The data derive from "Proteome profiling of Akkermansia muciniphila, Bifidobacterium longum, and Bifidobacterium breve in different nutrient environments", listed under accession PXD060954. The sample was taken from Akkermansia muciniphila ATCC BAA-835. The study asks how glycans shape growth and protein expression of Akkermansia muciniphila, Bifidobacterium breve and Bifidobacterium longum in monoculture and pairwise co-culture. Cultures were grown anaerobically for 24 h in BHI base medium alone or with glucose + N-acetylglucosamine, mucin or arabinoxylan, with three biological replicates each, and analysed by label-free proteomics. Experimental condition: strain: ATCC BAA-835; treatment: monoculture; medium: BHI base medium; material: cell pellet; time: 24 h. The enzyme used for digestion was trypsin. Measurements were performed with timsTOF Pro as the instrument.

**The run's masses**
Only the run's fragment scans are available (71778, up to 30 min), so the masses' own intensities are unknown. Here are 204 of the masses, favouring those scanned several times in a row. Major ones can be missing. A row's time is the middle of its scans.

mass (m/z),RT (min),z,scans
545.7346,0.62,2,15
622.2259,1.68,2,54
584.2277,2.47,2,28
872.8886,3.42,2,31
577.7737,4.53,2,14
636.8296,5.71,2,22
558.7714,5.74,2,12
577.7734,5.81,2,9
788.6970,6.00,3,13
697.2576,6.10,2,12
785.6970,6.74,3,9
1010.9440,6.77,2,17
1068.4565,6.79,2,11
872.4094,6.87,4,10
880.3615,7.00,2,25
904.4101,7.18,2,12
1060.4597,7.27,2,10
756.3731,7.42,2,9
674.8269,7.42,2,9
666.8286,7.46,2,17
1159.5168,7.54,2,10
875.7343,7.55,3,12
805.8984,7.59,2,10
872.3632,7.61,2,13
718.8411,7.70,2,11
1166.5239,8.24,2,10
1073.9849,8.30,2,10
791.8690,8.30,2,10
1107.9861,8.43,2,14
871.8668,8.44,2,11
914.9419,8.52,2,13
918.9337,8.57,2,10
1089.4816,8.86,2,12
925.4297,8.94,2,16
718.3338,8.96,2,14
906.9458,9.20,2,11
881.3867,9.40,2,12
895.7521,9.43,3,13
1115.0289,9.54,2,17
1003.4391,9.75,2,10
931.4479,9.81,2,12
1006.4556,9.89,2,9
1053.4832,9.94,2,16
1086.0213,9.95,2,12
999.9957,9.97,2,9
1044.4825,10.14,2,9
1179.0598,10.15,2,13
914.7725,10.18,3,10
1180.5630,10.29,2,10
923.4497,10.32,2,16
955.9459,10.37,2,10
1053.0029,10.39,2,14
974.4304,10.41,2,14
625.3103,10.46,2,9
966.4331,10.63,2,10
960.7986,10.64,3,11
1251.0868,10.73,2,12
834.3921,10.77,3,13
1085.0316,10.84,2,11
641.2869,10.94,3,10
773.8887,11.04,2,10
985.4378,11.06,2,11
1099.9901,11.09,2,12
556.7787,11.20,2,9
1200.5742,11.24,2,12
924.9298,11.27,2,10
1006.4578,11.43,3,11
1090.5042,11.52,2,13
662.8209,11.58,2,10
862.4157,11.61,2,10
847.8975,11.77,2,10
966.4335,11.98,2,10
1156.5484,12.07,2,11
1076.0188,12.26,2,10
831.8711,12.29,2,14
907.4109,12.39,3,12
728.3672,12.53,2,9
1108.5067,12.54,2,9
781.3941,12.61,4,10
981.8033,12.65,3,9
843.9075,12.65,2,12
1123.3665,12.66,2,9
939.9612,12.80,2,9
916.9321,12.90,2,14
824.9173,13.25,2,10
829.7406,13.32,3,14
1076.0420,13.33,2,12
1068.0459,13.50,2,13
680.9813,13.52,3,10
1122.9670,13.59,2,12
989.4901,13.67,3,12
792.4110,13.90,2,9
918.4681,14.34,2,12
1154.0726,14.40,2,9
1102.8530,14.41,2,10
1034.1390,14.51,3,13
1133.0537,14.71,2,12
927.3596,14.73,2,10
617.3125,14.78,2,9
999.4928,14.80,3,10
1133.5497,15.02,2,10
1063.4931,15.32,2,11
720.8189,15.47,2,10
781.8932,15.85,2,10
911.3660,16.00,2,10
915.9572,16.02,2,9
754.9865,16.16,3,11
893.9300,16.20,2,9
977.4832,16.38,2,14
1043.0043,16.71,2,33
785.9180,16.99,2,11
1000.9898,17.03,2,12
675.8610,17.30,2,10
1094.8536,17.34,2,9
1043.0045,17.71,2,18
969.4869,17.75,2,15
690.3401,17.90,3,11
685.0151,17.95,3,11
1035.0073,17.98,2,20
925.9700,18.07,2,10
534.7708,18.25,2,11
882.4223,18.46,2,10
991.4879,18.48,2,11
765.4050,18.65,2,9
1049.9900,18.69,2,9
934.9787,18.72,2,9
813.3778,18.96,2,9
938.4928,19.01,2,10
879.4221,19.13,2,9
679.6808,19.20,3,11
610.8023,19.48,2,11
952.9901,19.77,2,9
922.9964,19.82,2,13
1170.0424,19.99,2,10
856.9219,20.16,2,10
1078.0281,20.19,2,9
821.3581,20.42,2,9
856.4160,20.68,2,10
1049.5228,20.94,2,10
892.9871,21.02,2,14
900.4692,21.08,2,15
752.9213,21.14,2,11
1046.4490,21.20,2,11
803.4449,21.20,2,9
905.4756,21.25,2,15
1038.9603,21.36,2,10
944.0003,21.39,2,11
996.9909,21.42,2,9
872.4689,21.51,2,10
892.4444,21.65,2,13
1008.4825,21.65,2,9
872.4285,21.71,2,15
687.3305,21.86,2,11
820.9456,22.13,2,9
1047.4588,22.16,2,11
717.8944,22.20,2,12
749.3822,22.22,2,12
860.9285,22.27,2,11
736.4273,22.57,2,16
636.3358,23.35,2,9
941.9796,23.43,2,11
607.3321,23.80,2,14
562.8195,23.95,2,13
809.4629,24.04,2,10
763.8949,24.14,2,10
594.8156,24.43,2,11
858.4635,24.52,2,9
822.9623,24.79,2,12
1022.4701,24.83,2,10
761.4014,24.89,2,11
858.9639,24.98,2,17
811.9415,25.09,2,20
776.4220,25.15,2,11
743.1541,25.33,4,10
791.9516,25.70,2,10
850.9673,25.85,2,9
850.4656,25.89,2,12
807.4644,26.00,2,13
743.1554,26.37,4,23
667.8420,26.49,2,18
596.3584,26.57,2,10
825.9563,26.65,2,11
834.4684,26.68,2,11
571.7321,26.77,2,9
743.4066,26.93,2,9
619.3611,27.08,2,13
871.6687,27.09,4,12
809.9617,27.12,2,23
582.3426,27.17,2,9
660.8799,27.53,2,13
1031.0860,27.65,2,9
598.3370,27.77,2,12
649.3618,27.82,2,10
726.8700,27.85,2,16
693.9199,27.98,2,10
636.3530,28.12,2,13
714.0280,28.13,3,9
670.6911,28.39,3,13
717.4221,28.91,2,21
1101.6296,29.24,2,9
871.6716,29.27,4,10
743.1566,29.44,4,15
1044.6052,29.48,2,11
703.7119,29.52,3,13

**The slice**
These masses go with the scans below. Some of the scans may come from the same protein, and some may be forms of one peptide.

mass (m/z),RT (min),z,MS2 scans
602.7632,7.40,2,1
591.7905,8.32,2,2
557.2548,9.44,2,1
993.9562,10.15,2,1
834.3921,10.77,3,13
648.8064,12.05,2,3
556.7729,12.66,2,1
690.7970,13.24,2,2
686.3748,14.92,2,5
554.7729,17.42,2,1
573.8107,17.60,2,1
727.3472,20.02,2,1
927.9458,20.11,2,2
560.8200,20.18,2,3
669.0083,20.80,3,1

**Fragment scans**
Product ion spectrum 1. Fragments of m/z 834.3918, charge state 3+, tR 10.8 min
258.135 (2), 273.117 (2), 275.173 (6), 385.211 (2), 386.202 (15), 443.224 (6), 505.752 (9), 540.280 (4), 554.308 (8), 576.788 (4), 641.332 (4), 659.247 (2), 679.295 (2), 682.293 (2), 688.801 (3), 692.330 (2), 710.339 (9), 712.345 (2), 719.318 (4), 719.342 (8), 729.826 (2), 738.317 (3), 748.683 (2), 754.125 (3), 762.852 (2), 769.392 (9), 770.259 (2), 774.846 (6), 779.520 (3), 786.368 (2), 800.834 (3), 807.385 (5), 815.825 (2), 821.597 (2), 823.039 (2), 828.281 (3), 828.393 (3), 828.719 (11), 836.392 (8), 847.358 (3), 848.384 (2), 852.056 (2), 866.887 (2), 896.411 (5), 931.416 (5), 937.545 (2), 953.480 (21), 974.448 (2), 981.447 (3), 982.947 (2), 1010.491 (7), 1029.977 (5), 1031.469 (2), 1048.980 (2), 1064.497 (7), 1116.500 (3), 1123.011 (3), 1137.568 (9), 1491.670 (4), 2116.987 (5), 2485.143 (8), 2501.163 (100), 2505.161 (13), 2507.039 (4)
Hits: no reliable match

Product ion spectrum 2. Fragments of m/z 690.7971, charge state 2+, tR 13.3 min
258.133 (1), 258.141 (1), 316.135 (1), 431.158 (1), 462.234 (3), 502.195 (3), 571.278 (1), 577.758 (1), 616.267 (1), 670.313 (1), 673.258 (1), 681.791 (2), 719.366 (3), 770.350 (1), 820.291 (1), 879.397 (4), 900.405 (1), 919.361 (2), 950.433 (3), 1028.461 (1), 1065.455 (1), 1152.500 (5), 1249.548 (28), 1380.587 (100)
Hits:
  MPSDAC[Carbamidomethyl]GTVWEK (confidence 99%)
Annotated peaks: 1380.587 [parent], 1249.548 [y11], 1152.500 [y10], 879.397 [y7], 950.433 [y8], 719.366 [y6], 462.234 [y3], 502.195 [b5], 681.791 [parent-H2O(2+)], 919.361 [b9], 316.135 [b3], 616.267 [y11-H2O(2+)], 431.158 [b4], 258.141 [y2-H2O], 1065.455 [y9], 820.291 [b8]

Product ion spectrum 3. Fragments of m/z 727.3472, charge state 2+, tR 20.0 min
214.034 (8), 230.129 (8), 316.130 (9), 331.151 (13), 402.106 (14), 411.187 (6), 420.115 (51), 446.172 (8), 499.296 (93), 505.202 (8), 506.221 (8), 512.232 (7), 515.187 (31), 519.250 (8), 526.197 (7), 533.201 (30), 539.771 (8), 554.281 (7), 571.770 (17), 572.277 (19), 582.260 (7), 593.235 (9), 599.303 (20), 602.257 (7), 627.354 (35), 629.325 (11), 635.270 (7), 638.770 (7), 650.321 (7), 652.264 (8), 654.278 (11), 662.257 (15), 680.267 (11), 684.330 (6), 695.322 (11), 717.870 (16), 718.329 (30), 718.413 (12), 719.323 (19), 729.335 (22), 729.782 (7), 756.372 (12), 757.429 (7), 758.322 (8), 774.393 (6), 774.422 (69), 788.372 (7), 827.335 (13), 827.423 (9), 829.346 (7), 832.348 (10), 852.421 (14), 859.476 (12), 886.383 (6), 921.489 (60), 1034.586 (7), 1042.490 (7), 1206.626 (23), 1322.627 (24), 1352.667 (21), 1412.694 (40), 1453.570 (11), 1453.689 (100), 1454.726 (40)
Hits:
  SC[Carbamidomethyl]GDLFFQPNLR (confidence 99%)
Annotated peaks: 1453.689 [parent], 499.296 [y4], 774.422 [y6], 921.489 [y7], 420.115 [b4], 627.354 [y5], 515.187 [b5-H2O], 533.201 [b5], 1206.626 [y10], 662.257 [b6-H2O], 402.106 [b4-H2O], 827.335 [b7], 680.267 [b6], 505.202 [a5]

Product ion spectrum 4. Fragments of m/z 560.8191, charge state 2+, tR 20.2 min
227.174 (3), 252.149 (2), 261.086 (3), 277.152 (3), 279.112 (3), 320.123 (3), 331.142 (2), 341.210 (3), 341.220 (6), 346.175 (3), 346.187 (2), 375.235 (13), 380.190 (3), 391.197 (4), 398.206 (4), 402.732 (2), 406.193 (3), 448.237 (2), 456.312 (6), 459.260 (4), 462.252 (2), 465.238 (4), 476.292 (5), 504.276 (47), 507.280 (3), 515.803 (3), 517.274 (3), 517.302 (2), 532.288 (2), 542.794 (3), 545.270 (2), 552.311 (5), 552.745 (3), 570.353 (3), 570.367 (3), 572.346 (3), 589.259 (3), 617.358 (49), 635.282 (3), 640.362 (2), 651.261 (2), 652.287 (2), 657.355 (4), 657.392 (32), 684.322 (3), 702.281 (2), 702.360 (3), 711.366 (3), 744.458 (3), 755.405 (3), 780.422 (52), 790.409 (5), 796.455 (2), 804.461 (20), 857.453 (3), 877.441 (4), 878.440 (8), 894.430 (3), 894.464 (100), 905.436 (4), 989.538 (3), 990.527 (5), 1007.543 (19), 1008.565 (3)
Hits:
  LLNYLESLR (confidence 99%)
Annotated peaks: 894.464 [y7], 780.422 [y6], 617.358 [b5], 504.276 [b4], 1007.543 [y8], 375.235 [y3], 341.220 [b3], 990.527 [y8-NH3], 552.311 [parent-NH3(2+)], 877.441 [y7-NH3], 391.197 [internal LNY], 277.152 [internal YL], 227.174 [b2], 406.193 [internal YLE], 989.538 [y8-H2O]

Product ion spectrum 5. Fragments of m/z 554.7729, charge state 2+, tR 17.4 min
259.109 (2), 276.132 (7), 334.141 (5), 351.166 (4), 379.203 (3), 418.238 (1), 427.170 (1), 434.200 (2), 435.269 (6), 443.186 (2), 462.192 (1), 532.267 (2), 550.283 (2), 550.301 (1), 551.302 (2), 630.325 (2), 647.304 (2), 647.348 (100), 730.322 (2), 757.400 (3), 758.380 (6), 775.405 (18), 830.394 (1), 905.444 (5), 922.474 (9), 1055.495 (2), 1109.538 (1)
Hits:
  GEFQPDFIR (confidence 99%)
Annotated peaks: 647.348 [y5], 775.405 [y6], 922.474 [y7], 276.132 [internal FQ], 758.380 [y6-NH3], 435.269 [y3], 905.444 [y7-NH3], 334.141 [b3], 757.400 [y6-H2O], 379.203 [y6-H2O(2+)], 434.200 [a4], 630.325 [y5-NH3], 418.238 [y3-NH3], 550.301 [y4], 462.192 [b4]

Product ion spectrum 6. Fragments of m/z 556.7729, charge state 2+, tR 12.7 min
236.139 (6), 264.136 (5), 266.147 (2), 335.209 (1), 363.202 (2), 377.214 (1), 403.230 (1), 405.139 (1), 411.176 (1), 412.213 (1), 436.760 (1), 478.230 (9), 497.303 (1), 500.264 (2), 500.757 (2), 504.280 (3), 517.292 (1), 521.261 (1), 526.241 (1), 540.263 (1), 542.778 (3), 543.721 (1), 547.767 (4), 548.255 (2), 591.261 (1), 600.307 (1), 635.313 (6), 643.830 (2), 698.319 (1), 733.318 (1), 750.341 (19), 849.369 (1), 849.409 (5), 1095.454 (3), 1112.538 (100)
Hits:
  APPPDTMEVR (confidence 95%)
Annotated peaks: 1112.538 [parent], 750.341 [y6], 478.230 [b5], 635.313 [y5], 547.767 [parent-H2O(2+)], 266.147 [b3], 363.202 [b4], 548.255 [parent-NH3(2+)], 733.318 [y6-NH3], 335.209 [a4], 403.230 [y3], 521.261 [y9(2+)]

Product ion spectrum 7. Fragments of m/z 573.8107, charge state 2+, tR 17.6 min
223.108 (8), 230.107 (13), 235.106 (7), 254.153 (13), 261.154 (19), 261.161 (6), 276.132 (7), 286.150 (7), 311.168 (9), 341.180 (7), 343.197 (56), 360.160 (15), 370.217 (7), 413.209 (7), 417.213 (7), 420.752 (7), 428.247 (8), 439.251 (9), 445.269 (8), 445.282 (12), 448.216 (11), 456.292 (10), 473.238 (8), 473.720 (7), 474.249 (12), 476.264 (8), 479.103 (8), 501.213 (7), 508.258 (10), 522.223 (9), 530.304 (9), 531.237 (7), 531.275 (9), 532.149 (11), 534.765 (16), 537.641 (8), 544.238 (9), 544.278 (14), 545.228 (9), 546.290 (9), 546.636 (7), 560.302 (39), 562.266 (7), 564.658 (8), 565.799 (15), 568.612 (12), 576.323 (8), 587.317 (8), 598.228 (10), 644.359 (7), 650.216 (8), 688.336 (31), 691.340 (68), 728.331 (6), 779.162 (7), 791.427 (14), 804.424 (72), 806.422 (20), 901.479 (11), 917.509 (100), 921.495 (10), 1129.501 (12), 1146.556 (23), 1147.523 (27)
Hits:
  TQILMDLANK (confidence 99%)
Annotated peaks: 917.509 [y8], 804.424 [y7], 691.340 [y6], 343.197 [b3], 560.302 [y5], 261.154 [y2], 360.160 [internal LMD], 445.282 [y4], 439.251 [b4-NH3], 587.317 [b5], 428.247 [y4-NH3], 473.238 [internal ILMD]

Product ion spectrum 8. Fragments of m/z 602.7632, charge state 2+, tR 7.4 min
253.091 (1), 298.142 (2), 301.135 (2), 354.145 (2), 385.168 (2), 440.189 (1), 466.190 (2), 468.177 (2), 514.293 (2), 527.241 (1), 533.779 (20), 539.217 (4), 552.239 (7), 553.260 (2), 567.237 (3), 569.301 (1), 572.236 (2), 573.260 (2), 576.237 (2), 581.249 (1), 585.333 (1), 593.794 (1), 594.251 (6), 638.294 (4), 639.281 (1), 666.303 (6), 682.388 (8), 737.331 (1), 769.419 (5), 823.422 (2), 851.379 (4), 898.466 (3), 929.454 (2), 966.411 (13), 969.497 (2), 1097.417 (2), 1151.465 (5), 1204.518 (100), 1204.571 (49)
Hits:
  THDNAVTMC[Carbamidomethyl]R (confidence 99%)
Annotated peaks: 1204.518 [parent], 966.411 [y8], 552.239 [y9(2+)], 594.251 [parent-NH3(2+)], 666.303 [y5], 851.379 [y7], 638.294 [b6], 539.217 [b5], 567.237 [y4], 466.190 [y3], 468.177 [b4], 354.145 [b3], 440.189 [a4], 737.331 [y6]

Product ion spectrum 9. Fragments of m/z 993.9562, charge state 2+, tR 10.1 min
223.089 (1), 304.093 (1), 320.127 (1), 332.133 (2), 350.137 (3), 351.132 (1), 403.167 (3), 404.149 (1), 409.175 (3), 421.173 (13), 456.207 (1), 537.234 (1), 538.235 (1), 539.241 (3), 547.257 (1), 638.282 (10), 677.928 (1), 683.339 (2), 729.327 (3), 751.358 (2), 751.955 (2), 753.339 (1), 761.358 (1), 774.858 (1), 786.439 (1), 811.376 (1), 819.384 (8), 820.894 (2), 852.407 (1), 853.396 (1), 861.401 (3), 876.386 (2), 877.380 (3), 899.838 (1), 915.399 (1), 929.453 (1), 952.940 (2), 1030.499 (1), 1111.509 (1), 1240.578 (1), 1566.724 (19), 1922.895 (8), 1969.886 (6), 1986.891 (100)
Hits: no confident match

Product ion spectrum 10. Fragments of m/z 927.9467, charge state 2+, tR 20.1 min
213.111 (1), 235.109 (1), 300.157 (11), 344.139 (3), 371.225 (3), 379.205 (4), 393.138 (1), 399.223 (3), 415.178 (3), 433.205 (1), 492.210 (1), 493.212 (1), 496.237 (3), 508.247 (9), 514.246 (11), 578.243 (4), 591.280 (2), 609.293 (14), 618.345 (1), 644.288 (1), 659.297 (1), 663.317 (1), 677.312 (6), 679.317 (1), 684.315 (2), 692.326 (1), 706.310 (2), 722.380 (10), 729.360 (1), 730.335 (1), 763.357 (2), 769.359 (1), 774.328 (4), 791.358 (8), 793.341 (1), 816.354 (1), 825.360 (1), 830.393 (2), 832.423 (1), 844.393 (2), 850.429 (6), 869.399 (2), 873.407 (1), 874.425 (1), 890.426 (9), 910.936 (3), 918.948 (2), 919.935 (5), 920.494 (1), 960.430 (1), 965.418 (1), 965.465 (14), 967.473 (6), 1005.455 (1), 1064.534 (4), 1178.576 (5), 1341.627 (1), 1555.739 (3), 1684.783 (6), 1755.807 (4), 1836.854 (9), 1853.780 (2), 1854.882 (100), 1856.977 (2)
Hits:
  VAEVDYNVDQLTEGFR (confidence 99%)
Annotated peaks: 1854.882 [parent], 609.293 [y5], 965.465 [y8], 300.157 [b3], 514.246 [b5], 722.380 [y6], 508.247 [y4], 890.426 [b8], 791.358 [b7], 677.312 [b6], 1684.783 [y14], 850.429 [y7], 1178.576 [y10], 379.205 [y3], 1755.807 [y15], 774.328 [b7-NH3], 1064.534 [y9], 399.223 [b4], 496.237 [b5-H2O], 371.225 [a4], 415.178 [internal AEVD], 1555.739 [y13], 918.948 [parent-H2O(2+)], 763.357 [a7], 591.280 [y5-H2O], 869.399 [y15-H2O(2+)], 769.359 [y13-H2O(2+)], 659.297 [b6-H2O], 1005.455 [b9], 832.423 [y7-H2O], 1341.627 [y11], 492.210 [internal VDYN], 873.407 [b8-NH3], 393.138 [internal DYN]

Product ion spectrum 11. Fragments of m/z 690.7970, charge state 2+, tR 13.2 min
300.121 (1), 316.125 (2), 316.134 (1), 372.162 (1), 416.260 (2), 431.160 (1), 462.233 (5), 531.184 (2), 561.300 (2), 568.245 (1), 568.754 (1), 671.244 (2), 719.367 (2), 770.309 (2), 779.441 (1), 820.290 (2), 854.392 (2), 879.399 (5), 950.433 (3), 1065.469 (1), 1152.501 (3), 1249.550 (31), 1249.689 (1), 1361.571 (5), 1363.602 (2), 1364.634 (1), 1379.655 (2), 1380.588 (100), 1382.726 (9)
The same precursor as scan 2 and at about the same time. The peaks in common include scan 2's b8, y3, y6, y7, y8, y9, y10 and y11.
Hits:
  MPSDAC[Carbamidomethyl]GTVWEK (confidence 99%)
Annotated peaks: 1380.588 [parent], 1249.550 [y11], 879.399 [y7], 462.233 [y3], 1152.501 [y10], 950.433 [y8], 719.367 [y6], 531.184 [internal PSDAC[Carbamidomethyl]], 561.300 [y4], 820.290 [b8], 431.160 [b4], 1065.469 [y9], 316.134 [b3], 568.245 [y10-NH3(2+)]

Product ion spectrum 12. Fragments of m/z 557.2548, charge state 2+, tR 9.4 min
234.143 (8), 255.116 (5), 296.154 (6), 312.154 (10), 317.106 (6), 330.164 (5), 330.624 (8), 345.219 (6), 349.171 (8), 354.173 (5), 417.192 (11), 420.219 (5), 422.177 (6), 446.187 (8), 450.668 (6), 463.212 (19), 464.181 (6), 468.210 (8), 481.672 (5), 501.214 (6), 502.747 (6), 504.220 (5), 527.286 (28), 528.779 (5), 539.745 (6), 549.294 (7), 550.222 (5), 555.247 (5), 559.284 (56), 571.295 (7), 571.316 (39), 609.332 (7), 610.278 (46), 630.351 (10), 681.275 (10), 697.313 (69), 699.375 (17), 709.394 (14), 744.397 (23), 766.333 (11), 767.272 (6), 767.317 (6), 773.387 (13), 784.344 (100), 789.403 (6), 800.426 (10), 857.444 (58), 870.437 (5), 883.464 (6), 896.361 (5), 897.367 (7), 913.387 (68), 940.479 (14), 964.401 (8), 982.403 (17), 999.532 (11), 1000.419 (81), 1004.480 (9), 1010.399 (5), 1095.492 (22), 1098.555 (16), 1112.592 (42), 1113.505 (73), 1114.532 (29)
Hits:
  LSESSFNDSK (confidence 99%)
Annotated peaks: 784.344 [y7], 1000.419 [y9], 1113.505 [parent], 697.313 [y6], 913.387 [y8], 610.278 [y5], 463.212 [y4], 982.403 [y9-H2O], 766.333 [y7-H2O], 417.192 [b4], 312.154 [b3-H2O], 349.171 [y3], 446.187 [y4-NH3], 234.143 [y2], 317.106 [internal NDS], 767.317 [y7-NH3], 330.164 [b3], 504.220 [b5], 896.361 [y8-NH3]

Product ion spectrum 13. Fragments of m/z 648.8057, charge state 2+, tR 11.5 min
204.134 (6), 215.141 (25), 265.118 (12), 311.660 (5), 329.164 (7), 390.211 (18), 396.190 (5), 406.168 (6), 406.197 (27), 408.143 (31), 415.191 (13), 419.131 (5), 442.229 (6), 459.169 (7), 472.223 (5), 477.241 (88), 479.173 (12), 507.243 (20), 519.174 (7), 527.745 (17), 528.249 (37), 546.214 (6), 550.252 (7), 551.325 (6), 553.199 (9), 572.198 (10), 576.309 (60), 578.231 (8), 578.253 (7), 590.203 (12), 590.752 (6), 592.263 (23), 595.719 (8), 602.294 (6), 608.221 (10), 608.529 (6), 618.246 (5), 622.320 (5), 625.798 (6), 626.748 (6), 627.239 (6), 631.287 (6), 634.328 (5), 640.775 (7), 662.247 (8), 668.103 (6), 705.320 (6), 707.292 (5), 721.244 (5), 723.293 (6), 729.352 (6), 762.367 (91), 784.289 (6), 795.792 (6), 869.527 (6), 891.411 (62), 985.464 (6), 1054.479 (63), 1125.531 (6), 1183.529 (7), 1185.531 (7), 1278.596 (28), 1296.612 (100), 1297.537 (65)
Hits:
  LEYEDAVSGGTR (confidence 99%)
Annotated peaks: 1296.612 [parent], 762.367 [y8], 477.241 [y5], 1054.479 [y10], 891.411 [y9], 576.309 [y6], 406.197 [b3], 215.141 [a2], 592.263 [y11(2+)], 390.211 [y4], 527.745 [y10(2+)], 479.173 [internal YEDA], 1183.529 [y11]

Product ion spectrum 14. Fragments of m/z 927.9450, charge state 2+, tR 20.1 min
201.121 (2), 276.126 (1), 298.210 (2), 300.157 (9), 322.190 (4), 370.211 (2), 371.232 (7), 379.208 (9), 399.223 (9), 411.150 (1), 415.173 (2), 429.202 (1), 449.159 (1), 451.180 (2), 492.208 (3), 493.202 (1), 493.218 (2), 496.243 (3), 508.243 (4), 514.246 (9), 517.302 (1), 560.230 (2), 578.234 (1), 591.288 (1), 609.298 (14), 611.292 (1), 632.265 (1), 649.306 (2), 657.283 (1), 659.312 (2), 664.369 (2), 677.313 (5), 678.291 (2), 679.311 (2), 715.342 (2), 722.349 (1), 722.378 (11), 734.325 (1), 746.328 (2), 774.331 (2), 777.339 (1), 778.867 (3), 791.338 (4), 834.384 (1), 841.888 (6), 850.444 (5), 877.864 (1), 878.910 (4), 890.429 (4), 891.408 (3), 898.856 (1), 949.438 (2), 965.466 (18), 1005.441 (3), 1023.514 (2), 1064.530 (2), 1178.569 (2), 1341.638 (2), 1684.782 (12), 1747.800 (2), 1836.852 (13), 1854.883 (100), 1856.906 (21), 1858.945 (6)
The same precursor as scan 10 and at about the same time. Recurring here: scan 10's y5, y6, y7, y8, y9, y10, y11 and y14.
Hits:
  VAEVDYNVDQLTEGFR (confidence 99%)
Annotated peaks: 1854.883 [parent], 965.466 [y8], 609.298 [y5], 1684.782 [y14], 722.378 [y6], 300.157 [b3], 379.208 [y3], 399.223 [b4], 514.246 [b5], 677.313 [b6], 850.444 [y7], 890.429 [b8], 322.190 [y2], 508.243 [y4], 492.208 [internal VDYN], 1005.441 [b9], 496.243 [b5-H2O], 1064.530 [y9], 774.331 [b7-NH3], 1341.638 [y11], 1178.569 [y10], 659.312 [b6-H2O], 834.384 [y14-NH3(2+)], 591.288 [y5-H2O]

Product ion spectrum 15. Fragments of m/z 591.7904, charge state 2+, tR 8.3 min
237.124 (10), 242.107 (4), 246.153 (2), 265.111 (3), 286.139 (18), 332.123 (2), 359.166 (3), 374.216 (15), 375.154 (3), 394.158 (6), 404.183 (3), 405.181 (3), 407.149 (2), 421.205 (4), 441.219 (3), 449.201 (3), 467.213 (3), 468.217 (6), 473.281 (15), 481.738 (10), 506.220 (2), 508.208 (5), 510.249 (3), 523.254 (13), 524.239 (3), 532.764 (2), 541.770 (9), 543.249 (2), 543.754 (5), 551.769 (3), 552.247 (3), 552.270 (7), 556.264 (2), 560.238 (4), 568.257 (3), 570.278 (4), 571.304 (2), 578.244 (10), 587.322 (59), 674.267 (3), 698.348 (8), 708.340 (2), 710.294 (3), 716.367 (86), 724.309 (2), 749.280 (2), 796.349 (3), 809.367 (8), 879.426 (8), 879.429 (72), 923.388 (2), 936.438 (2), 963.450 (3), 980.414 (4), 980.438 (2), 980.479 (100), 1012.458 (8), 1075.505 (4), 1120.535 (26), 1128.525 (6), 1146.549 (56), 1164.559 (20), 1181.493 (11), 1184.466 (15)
Hits:
  TTTYENVQAR (confidence 99%)
Annotated peaks: 980.479 [y8], 716.367 [y6], 879.429 [y7], 587.322 [y5], 286.139 [b3-H2O], 473.281 [y4], 374.216 [y3], 481.738 [y8-H2O(2+)], 578.244 [b5-H2O], 698.348 [y6-H2O], 809.367 [b7], 394.158 [internal TYE], 467.213 [b4], 449.201 [b4-H2O], 710.294 [b6], 963.450 [y8-NH3], 246.153 [y2], 506.220 [internal YENV]

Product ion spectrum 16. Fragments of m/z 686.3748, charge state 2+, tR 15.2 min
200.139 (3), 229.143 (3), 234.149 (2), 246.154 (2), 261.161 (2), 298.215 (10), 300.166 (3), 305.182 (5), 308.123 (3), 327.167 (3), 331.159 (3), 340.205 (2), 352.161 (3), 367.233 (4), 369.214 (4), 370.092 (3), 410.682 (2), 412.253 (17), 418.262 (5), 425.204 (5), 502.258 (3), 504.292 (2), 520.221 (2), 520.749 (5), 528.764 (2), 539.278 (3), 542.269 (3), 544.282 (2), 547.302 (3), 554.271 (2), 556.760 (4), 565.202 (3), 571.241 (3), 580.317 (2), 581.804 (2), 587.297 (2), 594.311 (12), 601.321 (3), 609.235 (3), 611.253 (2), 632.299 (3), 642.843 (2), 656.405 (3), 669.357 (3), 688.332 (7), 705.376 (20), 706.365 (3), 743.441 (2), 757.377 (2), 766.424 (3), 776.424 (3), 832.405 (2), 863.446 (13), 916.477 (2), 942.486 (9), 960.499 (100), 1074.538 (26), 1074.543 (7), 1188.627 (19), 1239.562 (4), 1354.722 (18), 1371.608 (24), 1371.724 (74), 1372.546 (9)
Hits:
  AILNPSAGTELTGK (confidence 99%)
Annotated peaks: 960.499 [y10], 705.376 [y7], 412.253 [b4], 863.446 [y9], 594.311 [y12(2+)], 298.215 [b3], 942.486 [y10-H2O], 1074.543 [y11], 305.182 [y3], 418.262 [y4], 776.424 [y8], 547.302 [y5], 528.764 [y11-H2O(2+)]

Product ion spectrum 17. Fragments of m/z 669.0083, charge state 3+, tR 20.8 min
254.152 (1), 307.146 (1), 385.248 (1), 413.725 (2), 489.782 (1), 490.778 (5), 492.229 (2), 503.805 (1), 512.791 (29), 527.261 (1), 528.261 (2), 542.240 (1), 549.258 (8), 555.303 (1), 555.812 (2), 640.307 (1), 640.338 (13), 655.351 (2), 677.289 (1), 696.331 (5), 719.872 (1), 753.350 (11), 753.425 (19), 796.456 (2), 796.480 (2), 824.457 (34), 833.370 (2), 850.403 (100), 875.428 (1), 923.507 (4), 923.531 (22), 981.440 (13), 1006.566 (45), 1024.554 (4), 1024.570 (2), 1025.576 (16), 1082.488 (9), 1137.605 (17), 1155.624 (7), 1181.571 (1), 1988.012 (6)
Hits:
  RPASDILAVTMPGFGTTDR (confidence 99%)
Annotated peaks: 850.403 [y8], 1006.566 [b10-H2O], 824.457 [b8], 512.791 [b10(2+)], 923.531 [b9], 753.425 [b7], 1137.605 [b11-H2O], 640.338 [b6], 981.440 [y9], 753.350 [y7], 1082.488 [y10], 549.258 [y5], 1155.624 [b11], 696.331 [y6], 1024.570 [b10], 833.370 [y8-NH3], 655.351 [b13(2+)], 527.261 [b5], 1181.571 [y11], 719.872 [b14-H2O(2+)]

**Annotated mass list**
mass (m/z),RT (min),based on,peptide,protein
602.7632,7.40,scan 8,THDNAVTMC[Carbamidomethyl]R,nadE
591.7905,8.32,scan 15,TTTYENVQAR,nadE
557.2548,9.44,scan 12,LSESSFNDSK,nadE
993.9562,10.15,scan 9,unknown,-
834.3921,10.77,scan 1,unknown,-
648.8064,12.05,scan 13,LEYEDAVSGGTR,Cytochrome c domain-containing protein (B2UN79)
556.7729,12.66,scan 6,APPPDTMEVR,Cytochrome c domain-containing protein (B2UN79)
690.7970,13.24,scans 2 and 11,MPSDAC[Carbamidomethyl]GTVWEK,nadE
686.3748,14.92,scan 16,AILNPSAGTELTGK,nadE
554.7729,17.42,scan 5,GEFQPDFIR,nadE
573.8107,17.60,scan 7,TQILMDLANK,nadE
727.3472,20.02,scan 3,SC[Carbamidomethyl]GDLFFQPNLR,nadE
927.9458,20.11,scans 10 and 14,VAEVDYNVDQLTEGFR,nadE
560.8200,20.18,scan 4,LLNYLESLR,Cytochrome c domain-containing protein (B2UN79)
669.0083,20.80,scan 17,RPASDILAVTMPGFGTTDR,nadE

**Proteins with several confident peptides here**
- Scans 2, 3, 5, 7, 8, 10, 11, 12, 14, 15, 16 and 17: 10 peptides of Glutamine-dependent NAD(+) synthetase (nadE, B2UPI0). These scans cover residues 16-31, 52-63, 191-204, 279-288, 381-409, 439-448, 451-460, 581-589 and 628-639 of its 644 residues.
- Scans 4, 6 and 13: 3 peptides of Cytochrome c domain-containing protein (Amuc_1876, B2UN79). These scans cover residues 437-446, 534-545 and 614-622 of its 775 residues.